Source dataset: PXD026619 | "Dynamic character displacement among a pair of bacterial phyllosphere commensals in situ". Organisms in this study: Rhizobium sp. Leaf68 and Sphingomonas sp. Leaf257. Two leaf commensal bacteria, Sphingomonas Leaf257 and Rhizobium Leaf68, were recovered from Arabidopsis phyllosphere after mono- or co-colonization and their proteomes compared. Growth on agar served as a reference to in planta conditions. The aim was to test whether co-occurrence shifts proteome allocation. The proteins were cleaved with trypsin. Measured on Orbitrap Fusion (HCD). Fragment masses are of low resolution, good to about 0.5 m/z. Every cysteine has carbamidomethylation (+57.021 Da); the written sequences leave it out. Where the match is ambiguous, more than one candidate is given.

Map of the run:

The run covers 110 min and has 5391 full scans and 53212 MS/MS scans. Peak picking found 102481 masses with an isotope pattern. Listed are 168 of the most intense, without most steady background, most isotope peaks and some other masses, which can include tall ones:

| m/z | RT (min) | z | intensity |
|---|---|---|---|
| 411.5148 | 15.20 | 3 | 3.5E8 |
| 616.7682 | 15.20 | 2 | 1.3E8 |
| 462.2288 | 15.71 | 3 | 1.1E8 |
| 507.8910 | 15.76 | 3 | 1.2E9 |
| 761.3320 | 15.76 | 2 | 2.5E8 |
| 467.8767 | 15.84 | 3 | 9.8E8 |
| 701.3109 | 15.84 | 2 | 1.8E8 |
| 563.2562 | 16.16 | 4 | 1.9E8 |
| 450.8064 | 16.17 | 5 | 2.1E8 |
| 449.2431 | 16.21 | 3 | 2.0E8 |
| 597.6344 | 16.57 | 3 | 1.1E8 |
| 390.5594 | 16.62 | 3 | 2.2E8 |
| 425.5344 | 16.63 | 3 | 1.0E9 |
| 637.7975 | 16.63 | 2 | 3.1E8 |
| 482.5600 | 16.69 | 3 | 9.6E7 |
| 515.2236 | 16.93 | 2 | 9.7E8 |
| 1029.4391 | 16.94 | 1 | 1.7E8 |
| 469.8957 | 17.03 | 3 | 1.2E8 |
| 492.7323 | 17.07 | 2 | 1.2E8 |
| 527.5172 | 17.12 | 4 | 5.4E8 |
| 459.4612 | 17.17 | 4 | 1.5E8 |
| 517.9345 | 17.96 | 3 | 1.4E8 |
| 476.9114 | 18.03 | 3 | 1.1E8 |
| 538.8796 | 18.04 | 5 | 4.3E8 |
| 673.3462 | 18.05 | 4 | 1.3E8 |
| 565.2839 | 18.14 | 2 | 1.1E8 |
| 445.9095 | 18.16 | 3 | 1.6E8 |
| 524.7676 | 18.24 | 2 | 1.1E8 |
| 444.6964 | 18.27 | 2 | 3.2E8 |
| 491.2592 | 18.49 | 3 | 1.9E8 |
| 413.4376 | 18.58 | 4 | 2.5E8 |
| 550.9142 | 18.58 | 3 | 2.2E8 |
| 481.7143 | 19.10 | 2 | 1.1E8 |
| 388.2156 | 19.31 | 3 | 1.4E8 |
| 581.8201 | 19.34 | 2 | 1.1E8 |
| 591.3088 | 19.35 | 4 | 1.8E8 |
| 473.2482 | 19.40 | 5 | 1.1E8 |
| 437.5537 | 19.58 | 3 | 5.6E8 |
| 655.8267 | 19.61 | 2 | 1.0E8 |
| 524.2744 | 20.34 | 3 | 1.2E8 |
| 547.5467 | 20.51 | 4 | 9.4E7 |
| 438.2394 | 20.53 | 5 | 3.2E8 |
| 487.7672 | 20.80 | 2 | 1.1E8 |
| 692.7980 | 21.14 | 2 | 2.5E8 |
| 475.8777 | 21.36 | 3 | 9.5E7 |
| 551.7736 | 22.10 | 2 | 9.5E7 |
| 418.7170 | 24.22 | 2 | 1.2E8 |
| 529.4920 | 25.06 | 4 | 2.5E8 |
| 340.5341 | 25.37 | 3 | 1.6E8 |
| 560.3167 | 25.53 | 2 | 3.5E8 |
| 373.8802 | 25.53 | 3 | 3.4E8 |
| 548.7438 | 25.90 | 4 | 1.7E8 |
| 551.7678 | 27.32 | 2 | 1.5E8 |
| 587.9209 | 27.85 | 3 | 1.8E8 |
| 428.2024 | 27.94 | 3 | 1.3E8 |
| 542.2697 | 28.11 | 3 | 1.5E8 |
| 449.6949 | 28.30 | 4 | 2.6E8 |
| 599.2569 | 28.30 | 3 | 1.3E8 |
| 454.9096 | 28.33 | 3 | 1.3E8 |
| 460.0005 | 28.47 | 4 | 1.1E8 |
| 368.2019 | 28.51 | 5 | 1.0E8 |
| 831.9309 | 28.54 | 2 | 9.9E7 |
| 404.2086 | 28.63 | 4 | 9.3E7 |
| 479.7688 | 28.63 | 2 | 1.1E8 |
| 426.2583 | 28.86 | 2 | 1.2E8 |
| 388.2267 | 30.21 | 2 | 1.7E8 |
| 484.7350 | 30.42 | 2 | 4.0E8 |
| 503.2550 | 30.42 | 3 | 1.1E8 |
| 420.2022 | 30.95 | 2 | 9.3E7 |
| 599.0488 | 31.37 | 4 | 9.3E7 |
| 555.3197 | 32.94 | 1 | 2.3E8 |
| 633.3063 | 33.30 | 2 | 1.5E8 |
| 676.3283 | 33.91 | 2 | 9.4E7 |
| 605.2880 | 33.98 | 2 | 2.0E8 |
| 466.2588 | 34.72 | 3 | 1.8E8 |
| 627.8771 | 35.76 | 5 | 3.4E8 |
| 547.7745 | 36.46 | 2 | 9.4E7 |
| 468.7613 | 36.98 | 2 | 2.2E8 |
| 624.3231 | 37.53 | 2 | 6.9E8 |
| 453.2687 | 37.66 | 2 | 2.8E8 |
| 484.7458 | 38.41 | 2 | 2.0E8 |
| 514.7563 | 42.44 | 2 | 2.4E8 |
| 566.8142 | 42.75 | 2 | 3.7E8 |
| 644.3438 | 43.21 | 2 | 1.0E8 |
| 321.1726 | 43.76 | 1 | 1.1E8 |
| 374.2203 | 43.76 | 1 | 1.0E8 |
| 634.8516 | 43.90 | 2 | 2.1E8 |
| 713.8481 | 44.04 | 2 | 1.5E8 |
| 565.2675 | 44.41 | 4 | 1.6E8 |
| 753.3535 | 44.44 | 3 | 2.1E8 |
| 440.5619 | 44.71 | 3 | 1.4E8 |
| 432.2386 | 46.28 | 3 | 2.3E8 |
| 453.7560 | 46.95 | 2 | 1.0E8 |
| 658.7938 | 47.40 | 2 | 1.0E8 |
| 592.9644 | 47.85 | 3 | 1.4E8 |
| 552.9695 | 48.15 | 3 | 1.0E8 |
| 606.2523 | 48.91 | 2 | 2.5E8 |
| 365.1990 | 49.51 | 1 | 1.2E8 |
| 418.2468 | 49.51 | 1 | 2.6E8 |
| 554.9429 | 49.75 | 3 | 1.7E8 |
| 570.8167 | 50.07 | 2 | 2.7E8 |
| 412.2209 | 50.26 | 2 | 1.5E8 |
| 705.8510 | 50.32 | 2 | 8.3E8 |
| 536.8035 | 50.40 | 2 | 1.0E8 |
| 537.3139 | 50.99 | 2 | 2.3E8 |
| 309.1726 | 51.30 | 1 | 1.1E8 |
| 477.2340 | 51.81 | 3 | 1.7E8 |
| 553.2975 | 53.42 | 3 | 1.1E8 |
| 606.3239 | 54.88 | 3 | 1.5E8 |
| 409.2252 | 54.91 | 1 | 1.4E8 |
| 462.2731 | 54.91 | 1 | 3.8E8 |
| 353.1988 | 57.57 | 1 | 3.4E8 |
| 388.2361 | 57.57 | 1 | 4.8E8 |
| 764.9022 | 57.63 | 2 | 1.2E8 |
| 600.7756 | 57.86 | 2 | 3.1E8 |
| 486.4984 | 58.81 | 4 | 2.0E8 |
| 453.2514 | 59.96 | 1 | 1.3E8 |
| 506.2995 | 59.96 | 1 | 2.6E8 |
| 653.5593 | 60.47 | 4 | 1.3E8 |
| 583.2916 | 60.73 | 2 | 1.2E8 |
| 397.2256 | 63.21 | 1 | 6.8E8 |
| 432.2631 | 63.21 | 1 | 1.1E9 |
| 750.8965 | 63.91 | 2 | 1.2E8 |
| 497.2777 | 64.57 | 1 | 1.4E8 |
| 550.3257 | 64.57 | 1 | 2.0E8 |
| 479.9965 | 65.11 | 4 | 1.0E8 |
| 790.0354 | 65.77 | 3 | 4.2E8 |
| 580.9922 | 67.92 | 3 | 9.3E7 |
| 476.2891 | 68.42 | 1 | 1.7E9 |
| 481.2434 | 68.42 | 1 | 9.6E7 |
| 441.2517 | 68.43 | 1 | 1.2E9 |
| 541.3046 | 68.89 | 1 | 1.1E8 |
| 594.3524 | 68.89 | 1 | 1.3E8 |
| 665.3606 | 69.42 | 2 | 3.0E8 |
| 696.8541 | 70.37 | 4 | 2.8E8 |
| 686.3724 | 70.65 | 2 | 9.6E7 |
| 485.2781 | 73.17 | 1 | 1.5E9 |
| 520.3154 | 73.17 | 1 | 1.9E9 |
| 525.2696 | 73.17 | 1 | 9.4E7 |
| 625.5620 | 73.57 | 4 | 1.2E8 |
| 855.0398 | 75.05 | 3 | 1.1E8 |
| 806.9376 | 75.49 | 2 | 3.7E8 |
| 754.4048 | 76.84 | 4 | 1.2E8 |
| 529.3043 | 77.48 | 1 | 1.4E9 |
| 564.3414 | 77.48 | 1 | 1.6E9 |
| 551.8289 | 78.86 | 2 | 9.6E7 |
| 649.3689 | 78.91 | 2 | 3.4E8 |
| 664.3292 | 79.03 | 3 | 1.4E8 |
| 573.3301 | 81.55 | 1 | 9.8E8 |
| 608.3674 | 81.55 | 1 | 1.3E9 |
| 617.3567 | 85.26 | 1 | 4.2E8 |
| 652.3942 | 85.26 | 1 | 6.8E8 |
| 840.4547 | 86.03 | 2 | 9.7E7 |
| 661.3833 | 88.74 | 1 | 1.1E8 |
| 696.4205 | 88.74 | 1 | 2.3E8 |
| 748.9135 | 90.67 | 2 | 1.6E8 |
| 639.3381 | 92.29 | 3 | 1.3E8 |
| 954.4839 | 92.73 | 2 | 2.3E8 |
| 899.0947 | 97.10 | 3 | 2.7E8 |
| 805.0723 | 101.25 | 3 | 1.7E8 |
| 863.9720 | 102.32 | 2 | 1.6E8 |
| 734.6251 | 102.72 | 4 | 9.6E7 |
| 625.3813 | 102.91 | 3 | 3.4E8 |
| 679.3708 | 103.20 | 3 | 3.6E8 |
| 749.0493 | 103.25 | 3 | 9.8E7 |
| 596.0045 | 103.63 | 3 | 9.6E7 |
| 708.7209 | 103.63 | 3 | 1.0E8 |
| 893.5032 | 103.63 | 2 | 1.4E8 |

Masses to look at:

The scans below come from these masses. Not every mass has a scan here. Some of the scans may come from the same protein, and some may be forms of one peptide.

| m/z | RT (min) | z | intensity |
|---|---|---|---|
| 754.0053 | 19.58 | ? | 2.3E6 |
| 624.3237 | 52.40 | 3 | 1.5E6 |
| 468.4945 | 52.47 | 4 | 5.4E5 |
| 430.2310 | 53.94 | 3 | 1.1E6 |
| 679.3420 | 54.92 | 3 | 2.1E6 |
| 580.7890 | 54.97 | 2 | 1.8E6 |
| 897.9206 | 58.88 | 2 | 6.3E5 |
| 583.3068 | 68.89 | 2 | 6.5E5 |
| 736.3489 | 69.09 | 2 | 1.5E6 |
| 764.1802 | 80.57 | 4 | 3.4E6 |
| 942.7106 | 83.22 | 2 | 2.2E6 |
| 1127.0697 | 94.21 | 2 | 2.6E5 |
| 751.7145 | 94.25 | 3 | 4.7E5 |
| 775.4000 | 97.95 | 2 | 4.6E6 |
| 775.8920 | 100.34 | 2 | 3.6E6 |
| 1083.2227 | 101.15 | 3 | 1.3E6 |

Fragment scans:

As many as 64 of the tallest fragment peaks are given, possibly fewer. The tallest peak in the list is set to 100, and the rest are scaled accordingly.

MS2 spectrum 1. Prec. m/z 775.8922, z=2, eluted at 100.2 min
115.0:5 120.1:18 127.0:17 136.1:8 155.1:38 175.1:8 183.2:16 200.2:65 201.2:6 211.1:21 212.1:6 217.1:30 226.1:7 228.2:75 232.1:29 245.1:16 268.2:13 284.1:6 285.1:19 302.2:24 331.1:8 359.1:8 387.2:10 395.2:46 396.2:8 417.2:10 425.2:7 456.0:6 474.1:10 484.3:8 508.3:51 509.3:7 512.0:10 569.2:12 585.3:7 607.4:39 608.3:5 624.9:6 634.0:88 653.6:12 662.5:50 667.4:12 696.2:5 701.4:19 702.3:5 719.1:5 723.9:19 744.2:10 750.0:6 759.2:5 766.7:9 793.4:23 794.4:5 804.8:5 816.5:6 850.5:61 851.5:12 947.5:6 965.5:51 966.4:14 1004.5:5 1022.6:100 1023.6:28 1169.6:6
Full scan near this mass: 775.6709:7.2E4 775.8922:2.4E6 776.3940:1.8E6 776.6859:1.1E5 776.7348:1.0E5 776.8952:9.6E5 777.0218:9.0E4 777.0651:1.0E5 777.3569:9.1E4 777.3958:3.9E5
Labelled peaks: {"175.1": "y1", "232.1": "y2", "395.2": "y3", "508.3": "y4", "607.4": "y5", "793.4": "y6", "850.5": "y7", "965.5": "y8", "1022.6": "y9", "512.0": "y9^2+", "1169.6": "y10", "585.3": "y10^2+", "634.0": "y11^2+", "662.5": "y12^2+", "228.2": "b2", "285.1": "b3", "701.4": "b7", "947.5": "y8-H2O", "1004.5": "y9-H2O", "211.1": "b2-NH3", "268.2": "b3-NH3", "569.2": "b6-NH3", "200.2": "a2", "766.7": "precursor-H2O^2+", "120.1": "Imm-F", "136.1": "Imm-Y", "396.2": "y3 M+1", "509.3": "y4 M+1", "608.3": "y5 M+1", "702.3": "b7 M+1", "794.4": "y6 M+1", "851.5": "y7 M+1", "966.4": "y8 M+1", "1023.6": "y9 M+1"}
Best candidate: NLGPFGN(deam)GWVLYGR (very high)
Source protein: VOC family protein (HKX05_05165, A0A7Y7QYK0, Sphingomonas sanguinis)

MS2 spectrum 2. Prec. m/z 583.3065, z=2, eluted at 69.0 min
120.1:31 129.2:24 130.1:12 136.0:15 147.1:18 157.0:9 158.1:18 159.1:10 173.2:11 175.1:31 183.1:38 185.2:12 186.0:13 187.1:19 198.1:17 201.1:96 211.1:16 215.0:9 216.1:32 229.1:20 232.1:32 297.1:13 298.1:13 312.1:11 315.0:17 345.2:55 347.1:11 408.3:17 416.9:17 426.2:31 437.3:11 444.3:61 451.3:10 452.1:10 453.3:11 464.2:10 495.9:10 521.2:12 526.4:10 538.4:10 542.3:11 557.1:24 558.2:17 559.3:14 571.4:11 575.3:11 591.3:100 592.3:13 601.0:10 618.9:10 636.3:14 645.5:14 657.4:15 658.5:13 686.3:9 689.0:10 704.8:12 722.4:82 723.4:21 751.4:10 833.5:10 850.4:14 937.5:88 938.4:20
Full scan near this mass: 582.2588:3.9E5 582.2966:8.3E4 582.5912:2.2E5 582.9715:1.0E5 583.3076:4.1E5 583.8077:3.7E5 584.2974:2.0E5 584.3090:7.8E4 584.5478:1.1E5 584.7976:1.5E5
Labelled peaks: {"175.1": "y1", "232.1": "y2", "345.2": "y3", "444.3": "y4", "591.3": "y5", "722.4": "y6", "850.4": "y7", "937.5": "y8", "229.1": "b2", "158.1": "y1-NH3", "211.1": "b2-H2O", "557.1": "b5-H2O", "201.1": "a2", "120.1": "Imm-F", "592.3": "y5 M+1", "723.4": "y6 M+1", "938.4": "y8 M+1"}
Best candidate: EVSQMFVLGR (very high)
Source protein: SIS domain-containing protein (HKX05_01985, A0ABX1UD73, Sphingomonas sanguinis)

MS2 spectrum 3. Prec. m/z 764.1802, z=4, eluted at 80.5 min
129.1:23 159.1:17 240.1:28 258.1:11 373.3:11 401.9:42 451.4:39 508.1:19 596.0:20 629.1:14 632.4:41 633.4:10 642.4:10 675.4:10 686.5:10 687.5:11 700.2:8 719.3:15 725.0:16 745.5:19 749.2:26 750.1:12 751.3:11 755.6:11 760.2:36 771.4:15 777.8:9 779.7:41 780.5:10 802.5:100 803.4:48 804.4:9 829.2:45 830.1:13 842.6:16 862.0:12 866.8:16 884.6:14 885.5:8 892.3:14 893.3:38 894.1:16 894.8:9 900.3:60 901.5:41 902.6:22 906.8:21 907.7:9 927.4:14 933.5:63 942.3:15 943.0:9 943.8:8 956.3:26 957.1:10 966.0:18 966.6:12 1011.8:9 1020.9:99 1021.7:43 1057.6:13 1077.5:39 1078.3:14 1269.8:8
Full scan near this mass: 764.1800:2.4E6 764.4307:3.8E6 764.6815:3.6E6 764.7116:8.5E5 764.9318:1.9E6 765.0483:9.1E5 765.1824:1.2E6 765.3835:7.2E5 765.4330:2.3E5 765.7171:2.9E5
Labelled peaks: none
Best candidate: no reliable match

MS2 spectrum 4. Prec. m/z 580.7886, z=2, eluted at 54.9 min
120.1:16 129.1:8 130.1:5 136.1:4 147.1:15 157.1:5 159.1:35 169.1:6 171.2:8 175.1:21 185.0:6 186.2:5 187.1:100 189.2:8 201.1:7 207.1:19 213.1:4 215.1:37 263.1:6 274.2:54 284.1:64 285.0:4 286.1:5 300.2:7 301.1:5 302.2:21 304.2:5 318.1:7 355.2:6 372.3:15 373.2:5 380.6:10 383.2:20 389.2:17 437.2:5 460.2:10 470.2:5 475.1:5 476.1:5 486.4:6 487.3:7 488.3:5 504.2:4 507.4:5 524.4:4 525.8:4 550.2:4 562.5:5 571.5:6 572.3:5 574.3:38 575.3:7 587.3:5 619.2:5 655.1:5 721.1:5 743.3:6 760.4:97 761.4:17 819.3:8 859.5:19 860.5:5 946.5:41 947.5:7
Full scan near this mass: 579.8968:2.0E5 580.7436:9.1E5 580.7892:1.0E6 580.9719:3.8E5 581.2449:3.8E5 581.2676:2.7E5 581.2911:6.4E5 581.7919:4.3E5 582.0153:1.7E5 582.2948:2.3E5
Labelled peaks: none
Best candidate: unassigned

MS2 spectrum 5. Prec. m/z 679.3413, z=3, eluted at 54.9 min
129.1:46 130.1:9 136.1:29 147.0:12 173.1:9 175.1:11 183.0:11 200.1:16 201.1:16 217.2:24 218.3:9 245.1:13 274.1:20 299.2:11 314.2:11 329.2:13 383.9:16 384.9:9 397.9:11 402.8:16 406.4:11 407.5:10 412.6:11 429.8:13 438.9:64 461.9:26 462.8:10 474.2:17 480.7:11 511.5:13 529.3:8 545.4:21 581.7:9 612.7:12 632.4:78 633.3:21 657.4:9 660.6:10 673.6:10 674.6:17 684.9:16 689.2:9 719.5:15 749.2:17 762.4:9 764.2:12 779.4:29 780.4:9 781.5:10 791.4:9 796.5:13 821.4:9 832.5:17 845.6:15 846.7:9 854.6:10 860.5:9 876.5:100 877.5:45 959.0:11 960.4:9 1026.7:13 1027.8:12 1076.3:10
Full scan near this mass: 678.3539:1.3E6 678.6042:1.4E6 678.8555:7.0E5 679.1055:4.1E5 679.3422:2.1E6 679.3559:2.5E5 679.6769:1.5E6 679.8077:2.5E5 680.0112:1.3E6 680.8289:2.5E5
Labelled peaks: {"175.1": "y1", "274.1": "y2", "474.2": "y4", "545.4": "y5", "632.4": "y6", "779.4": "y7", "876.5": "y8", "438.9": "y8^2+", "719.5": "b6", "832.5": "b7", "762.4": "y7-NH3", "673.6": "precursor-H2O^3+", "633.3": "y6 M+1", "780.4": "y7 M+1", "877.5": "y8 M+1"}
Best candidate: LKETCSIQAEPFSAAEVR (very high)
Source protein: SIS domain-containing protein (HKX05_01985, A0ABX1UD73, Sphingomonas sanguinis)

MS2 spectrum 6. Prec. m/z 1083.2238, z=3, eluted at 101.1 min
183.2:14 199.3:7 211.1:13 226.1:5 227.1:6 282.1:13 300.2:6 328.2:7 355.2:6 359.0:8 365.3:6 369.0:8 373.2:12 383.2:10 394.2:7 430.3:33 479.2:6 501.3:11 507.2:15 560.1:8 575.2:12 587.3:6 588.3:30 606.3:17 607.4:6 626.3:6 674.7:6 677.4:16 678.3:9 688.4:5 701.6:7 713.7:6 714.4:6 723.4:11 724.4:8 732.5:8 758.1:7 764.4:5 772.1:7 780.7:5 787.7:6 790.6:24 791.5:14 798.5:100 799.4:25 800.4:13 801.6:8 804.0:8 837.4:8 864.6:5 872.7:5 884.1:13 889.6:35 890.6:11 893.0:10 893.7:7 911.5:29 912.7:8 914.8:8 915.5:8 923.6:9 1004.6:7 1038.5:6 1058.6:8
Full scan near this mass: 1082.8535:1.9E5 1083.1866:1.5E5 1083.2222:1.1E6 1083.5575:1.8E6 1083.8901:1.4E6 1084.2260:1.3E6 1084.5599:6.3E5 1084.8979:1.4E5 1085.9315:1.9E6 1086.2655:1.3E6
Labelled peaks: {"373.2": "y3", "430.3": "y4", "501.3": "y5", "588.3": "y6", "798.5": "y8", "911.5": "y9", "1058.6": "y10", "893.0": "y18^2+", "394.2": "b5", "507.2": "b6", "606.3": "b7", "677.4": "b8", "790.6": "b9", "889.6": "b10", "560.1": "b12^2+", "732.5": "b15^2+", "923.6": "b19^2+", "355.2": "y3-H2O", "884.1": "y18-H2O^2+", "607.4": "b7 M+1", "678.3": "b8 M+1", "791.5": "b9 M+1", "799.4": "y8 M+1", "890.6": "b10 M+1", "912.7": "y9 M+1"}
Best candidate: AGGAHIVALVNDEESPLATGADTFLPLSAGPEK (very high)
Source protein: SIS domain-containing protein (HKX05_01985, A0ABX1UD73, Sphingomonas sanguinis)

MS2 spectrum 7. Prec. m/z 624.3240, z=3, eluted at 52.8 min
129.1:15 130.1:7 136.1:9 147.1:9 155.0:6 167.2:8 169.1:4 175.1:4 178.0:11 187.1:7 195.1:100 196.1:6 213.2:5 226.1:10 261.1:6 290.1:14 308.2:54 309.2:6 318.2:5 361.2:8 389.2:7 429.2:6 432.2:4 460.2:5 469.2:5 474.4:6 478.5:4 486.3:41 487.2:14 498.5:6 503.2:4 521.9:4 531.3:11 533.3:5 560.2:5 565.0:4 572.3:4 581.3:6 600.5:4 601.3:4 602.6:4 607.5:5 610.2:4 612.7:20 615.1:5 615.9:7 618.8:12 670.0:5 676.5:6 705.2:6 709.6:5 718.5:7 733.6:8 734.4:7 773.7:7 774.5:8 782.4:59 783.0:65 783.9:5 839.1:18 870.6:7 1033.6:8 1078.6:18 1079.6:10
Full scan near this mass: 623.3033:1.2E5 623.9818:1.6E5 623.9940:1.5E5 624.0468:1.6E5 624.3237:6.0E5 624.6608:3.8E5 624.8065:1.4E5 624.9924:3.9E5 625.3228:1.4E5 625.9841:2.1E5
Labelled peaks: {"147.1": "y1", "261.1": "y2", "318.2": "y3", "389.2": "y4", "486.3": "y5", "601.3": "y6", "870.6": "y8", "1033.6": "y9", "670.0": "y12^2+", "782.4": "y15^2+", "839.1": "y16^2+", "195.1": "b2", "308.2": "b3", "533.3": "b6", "129.1": "y1-H2O", "469.2": "y5-NH3", "178.0": "b2-NH3", "290.1": "b3-H2O", "167.2": "a2", "136.1": "Imm-Y", "487.2": "y5 M+1"}
Best candidate: GHLPGAYAAYLRDPAGNK (very high)
Source protein: VOC family protein (HKX05_05165, A0A7Y7QYK0, Sphingomonas sanguinis)

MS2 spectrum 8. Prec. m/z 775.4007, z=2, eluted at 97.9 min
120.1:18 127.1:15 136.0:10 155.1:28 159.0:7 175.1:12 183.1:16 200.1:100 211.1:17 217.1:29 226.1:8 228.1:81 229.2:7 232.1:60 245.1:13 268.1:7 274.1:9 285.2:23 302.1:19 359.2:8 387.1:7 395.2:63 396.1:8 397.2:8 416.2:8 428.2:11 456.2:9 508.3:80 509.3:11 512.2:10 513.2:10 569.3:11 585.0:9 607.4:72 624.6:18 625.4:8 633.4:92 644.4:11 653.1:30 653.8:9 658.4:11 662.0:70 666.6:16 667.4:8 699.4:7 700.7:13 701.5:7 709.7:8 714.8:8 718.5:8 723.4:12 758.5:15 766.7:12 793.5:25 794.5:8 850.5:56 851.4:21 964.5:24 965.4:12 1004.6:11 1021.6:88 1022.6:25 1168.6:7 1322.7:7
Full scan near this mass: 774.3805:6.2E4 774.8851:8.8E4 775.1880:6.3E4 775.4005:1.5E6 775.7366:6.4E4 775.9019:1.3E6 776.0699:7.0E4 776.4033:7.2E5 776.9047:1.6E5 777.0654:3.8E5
Against scan 1, this peptide measures about 0.98 Da lighter. The peaks in common include that scan's y2, y3, y4, y5, y6, y7, y10^2+ and y12^2+.
Labelled peaks: {"175.1": "y1", "232.1": "y2", "395.2": "y3", "508.3": "y4", "607.4": "y5", "793.5": "y6", "850.5": "y7", "964.5": "y8", "1021.6": "y9", "1168.6": "y10", "585.0": "y10^2+", "633.4": "y11^2+", "1322.7": "y12", "662.0": "y12^2+", "718.5": "y13^2+", "228.1": "b2", "285.2": "b3", "1004.6": "y9-NH3", "211.1": "b2-NH3", "268.1": "b3-NH3", "512.2": "b5-NH3", "569.3": "b6-NH3", "200.1": "a2", "766.7": "precursor-H2O^2+", "120.1": "Imm-F", "136.0": "Imm-Y", "159.0": "Imm-W", "396.1": "y3 M+1", "509.3": "y4 M+1", "794.5": "y6 M+1", "851.4": "y7 M+1", "965.4": "y8 M+1", "1022.6": "y9 M+1"}
Best candidate: NLGPFGNGWVLYGR (very high)
Source protein: VOC family protein (HKX05_05165, A0A7Y7QYK0, Sphingomonas sanguinis)

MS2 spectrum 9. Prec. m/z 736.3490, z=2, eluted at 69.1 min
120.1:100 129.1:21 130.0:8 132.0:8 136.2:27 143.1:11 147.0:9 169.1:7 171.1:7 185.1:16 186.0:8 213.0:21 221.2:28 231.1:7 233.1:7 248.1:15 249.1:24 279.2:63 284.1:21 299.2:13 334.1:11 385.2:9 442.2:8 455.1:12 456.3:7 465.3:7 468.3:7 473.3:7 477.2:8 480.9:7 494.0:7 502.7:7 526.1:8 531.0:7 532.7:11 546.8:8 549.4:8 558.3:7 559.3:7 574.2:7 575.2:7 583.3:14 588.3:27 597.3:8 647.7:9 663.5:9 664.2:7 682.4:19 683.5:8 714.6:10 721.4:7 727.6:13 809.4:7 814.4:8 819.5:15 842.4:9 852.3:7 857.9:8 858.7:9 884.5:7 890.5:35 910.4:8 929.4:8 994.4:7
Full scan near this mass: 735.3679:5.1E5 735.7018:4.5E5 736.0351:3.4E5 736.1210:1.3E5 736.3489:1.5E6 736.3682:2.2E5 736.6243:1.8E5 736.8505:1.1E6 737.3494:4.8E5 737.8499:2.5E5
Labelled peaks: {"132.0": "y1", "279.2": "y2", "213.0": "b2", "284.1": "b3", "455.1": "b5", "583.3": "b6", "682.4": "b7", "842.4": "b8", "929.4": "b9", "185.1": "a2", "814.4": "a8", "727.6": "precursor-H2O^2+", "120.1": "Imm-F", "136.2": "Imm-Y", "683.5": "b7 M+1"}
Best candidate: DPAGNKVCSYTFI (very high)
Source protein: VOC family protein (HKX05_05165, A0A7Y7QYK0, Sphingomonas sanguinis)

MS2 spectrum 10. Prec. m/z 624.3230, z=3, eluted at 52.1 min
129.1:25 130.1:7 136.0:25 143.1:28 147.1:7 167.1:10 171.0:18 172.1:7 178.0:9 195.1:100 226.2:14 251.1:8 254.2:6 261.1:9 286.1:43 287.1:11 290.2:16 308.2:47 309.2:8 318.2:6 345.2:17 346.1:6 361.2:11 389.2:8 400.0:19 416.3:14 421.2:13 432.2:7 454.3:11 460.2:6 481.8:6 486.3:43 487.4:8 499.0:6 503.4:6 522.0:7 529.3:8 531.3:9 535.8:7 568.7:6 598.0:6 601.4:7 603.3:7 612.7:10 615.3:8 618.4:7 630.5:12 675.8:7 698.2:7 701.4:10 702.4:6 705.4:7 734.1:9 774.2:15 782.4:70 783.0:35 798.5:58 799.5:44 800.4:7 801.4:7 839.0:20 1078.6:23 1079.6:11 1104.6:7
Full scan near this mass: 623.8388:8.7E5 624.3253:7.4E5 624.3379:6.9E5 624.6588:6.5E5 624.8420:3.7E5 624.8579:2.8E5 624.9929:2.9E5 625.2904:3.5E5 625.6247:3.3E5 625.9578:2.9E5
The same precursor as scan 7. Recurring here: that scan's y1, y2, y3, y4, y5, y6, y15^2+ and y16^2+.
Labelled peaks: {"147.1": "y1", "261.1": "y2", "318.2": "y3", "389.2": "y4", "486.3": "y5", "601.4": "y6", "1104.6": "y10", "705.4": "y13^2+", "734.1": "y14^2+", "782.4": "y15^2+", "839.0": "y16^2+", "195.1": "b2", "308.2": "b3", "129.1": "y1-H2O", "290.2": "b3-H2O", "167.1": "a2", "618.4": "precursor-H2O^3+", "136.0": "Imm-Y", "487.4": "y5 M+1"}
Best candidate: GHLPGAYAAYLRDPAGNK (very high)
Source protein: VOC family protein (HKX05_05165, A0A7Y7QYK0, Sphingomonas sanguinis)

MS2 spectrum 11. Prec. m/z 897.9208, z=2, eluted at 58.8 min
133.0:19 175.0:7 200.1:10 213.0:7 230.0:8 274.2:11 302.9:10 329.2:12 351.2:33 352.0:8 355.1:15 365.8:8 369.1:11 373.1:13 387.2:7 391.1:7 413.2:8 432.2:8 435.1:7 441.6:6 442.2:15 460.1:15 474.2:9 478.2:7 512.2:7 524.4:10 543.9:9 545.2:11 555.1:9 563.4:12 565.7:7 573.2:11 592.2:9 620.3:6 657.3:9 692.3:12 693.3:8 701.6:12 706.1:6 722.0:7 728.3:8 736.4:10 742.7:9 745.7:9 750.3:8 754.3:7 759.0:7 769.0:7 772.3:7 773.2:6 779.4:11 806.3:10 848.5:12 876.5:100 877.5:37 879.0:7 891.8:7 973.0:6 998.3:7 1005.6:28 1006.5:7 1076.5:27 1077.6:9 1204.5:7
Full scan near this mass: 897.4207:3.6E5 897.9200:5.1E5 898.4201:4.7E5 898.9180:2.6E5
Against scan 5, this peptide measures about 241.18 Da lighter. The peaks in common include that scan's y1, y2, y4, y7 and y8. Moved by the same mass: scan 5's b6 to 478.2 (b4 here).
Labelled peaks: {"175.0": "y1", "274.2": "y2", "474.2": "y4", "779.4": "y7", "876.5": "y8", "1005.6": "y9", "1076.5": "y10", "1204.5": "y11", "391.1": "b3", "478.2": "b4", "213.0": "b2-H2O", "373.1": "b3-H2O", "460.1": "b4-H2O", "573.2": "b5-H2O", "772.3": "b7-H2O", "877.5": "y8 M+1", "1006.5": "y9 M+1", "1077.6": "y10 M+1"}
Best candidate: ETCSIQAEPFSAAEVR (very high)
Source protein: SIS domain-containing protein (HKX05_01985, A0ABX1UD73, Sphingomonas sanguinis)

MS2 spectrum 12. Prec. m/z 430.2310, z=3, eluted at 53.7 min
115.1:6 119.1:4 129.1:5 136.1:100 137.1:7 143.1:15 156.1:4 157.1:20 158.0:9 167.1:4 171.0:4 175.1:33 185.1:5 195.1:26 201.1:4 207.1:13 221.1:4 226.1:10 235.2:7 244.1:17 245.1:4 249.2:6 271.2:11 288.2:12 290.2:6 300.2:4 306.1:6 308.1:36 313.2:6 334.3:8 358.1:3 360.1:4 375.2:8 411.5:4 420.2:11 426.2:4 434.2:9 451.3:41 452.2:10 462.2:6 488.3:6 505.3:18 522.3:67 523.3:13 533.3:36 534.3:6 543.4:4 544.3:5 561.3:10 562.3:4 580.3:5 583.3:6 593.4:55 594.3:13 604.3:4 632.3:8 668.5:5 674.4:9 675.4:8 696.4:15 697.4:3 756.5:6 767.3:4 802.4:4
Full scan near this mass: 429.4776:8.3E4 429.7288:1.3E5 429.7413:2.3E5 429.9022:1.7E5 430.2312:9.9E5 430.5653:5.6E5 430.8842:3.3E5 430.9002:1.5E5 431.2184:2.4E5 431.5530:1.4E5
Compared with scan 10, this peptide measures about 582.28 Da lighter. Shared peaks include scan 10's b2 and b3. Moved by the same mass: scan 10's y10 to 522.3 (y4 here).
Labelled peaks: {"175.1": "y1", "288.2": "y2", "451.3": "y3", "226.1": "y3^2+", "522.3": "y4", "593.4": "y5", "756.5": "y6", "195.1": "b2", "308.1": "b3", "462.2": "b5", "533.3": "b6", "696.4": "b7", "767.3": "b8", "157.1": "y1-H2O", "271.2": "y2-NH3", "505.3": "y4-NH3", "290.2": "b3-H2O", "375.2": "b8-H2O^2+", "167.1": "a2", "136.1": "Imm-Y", "452.2": "y3 M+1", "523.3": "y4 M+1", "534.3": "b6 M+1", "594.3": "y5 M+1", "697.4": "b7 M+1"}
Best candidate: GHLPGAYAAYLR (very high)
Source protein: VOC family protein (HKX05_05165, A0A7Y7QYK0, Sphingomonas sanguinis)

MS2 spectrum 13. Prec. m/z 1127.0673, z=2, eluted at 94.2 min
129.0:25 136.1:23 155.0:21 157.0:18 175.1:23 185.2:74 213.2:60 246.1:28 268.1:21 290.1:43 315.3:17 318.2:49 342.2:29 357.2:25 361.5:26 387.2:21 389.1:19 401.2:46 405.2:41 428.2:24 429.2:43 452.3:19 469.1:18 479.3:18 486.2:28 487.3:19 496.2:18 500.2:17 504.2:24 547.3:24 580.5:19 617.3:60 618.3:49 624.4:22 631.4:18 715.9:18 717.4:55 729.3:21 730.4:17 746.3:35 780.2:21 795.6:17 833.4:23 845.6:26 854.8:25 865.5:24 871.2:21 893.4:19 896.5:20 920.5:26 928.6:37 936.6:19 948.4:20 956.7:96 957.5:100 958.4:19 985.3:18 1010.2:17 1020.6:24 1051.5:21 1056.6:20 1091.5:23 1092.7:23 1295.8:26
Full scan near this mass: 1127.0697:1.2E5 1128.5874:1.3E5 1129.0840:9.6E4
Labelled peaks: {"246.1": "y2", "361.5": "y3", "547.3": "y5", "717.4": "y7", "1020.6": "y10", "1091.5": "y11", "1295.8": "y13", "956.7": "y19^2+", "213.2": "b2", "342.2": "b3", "496.2": "b5", "746.3": "b7", "845.6": "b8", "129.0": "y1-H2O", "185.2": "a2", "631.4": "a6", "136.1": "Imm-Y"}
Best candidate: IVEPGYSVLGFATSDVAGEDVK (very high)
Source protein: SIS domain-containing protein (HKX05_01985, A0ABX1UD73, Sphingomonas sanguinis)

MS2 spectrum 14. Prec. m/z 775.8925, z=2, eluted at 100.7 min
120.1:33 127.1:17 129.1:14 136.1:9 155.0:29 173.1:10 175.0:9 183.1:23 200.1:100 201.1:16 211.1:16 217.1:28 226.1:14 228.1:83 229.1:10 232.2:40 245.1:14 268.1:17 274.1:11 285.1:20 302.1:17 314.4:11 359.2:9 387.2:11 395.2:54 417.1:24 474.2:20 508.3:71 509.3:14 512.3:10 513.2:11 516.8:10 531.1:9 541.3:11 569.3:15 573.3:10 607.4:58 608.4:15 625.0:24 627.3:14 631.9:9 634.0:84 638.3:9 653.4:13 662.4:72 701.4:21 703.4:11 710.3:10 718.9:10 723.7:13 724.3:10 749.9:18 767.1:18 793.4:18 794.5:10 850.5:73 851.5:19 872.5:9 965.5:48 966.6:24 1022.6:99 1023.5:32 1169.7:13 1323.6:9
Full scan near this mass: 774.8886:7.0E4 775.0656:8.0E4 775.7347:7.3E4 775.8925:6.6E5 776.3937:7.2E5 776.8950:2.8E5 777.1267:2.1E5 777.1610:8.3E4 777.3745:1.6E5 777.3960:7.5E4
Same precursor as scan 1 and at about the same time. Recurring here: that scan's y5, y6, y7, y8, y9, y10, y11^2+ and y12^2+.
Labelled peaks: {"175.0": "y1", "232.2": "y2", "395.2": "y3", "508.3": "y4", "607.4": "y5", "793.4": "y6", "850.5": "y7", "965.5": "y8", "1022.6": "y9", "1169.7": "y10", "634.0": "y11^2+", "1323.6": "y12", "662.4": "y12^2+", "718.9": "y13^2+", "228.1": "b2", "285.1": "b3", "701.4": "b7", "211.1": "b2-NH3", "268.1": "b3-NH3", "512.3": "b5-NH3", "569.3": "b6-NH3", "200.1": "a2", "767.1": "precursor-H2O^2+", "120.1": "Imm-F", "136.1": "Imm-Y", "509.3": "y4 M+1", "608.4": "y5 M+1", "794.5": "y6 M+1", "851.5": "y7 M+1", "966.6": "y8 M+1", "1023.5": "y9 M+1"}
Best candidate: NLGPFGN(deam)GWVLYGR (very high)
Source protein: VOC family protein (HKX05_05165, A0A7Y7QYK0, Sphingomonas sanguinis)

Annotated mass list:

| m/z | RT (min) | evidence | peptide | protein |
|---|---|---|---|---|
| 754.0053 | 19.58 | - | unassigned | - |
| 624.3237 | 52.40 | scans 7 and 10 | GHLPGAYAAYLRDPAGNK | VOC family protein (A0A7Y7QYK0) |
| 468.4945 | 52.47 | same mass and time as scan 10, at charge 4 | GHLPGAYAAYLRDPAGNK | VOC family protein (A0A7Y7QYK0) |
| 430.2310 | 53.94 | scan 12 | GHLPGAYAAYLR | VOC family protein (A0A7Y7QYK0) |
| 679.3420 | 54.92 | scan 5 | LKETCSIQAEPFSAAEVR | SIS domain-containing protein (A0ABX1UD73) |
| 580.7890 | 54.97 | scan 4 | unassigned | - |
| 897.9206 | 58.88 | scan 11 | ETCSIQAEPFSAAEVR | SIS domain-containing protein (A0ABX1UD73) |
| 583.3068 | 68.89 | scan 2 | EVSQMFVLGR | SIS domain-containing protein (A0ABX1UD73) |
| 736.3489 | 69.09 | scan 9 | DPAGNKVCSYTFI | VOC family protein (A0A7Y7QYK0) |
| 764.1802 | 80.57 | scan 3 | unassigned | - |
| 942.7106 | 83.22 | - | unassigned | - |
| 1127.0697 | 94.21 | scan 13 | IVEPGYSVLGFATSDVAGEDVK | SIS domain-containing protein (A0ABX1UD73) |
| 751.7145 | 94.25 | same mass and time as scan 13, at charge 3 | IVEPGYSVLGFATSDVAGEDVK | SIS domain-containing protein (A0ABX1UD73) |
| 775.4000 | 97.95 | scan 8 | NLGPFGNGWVLYGR | VOC family protein (A0A7Y7QYK0) |
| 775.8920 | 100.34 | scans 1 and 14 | NLGPFGN(deam)GWVLYGR | VOC family protein (A0A7Y7QYK0) |
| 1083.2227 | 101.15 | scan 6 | AGGAHIVALVNDEESPLATGADTFLPLSAGPEK | SIS domain-containing protein (A0ABX1UD73) |

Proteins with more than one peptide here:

- Scans 1, 7, 8, 9, 10, 12 and 14: 4 peptides of VOC family protein (HKX05_05165, A0A7Y7QYK0, Sphingomonas sanguinis). These scans cover residues 40-53 and 108-132 of its 132 residues.
- Scans 2, 5, 6, 11 and 13: 5 peptides of SIS domain-containing protein (HKX05_01985, A0ABX1UD73, Sphingomonas sanguinis). These scans cover residues 124-156, 212-221, 235-252 and 258-279 of its 347 residues.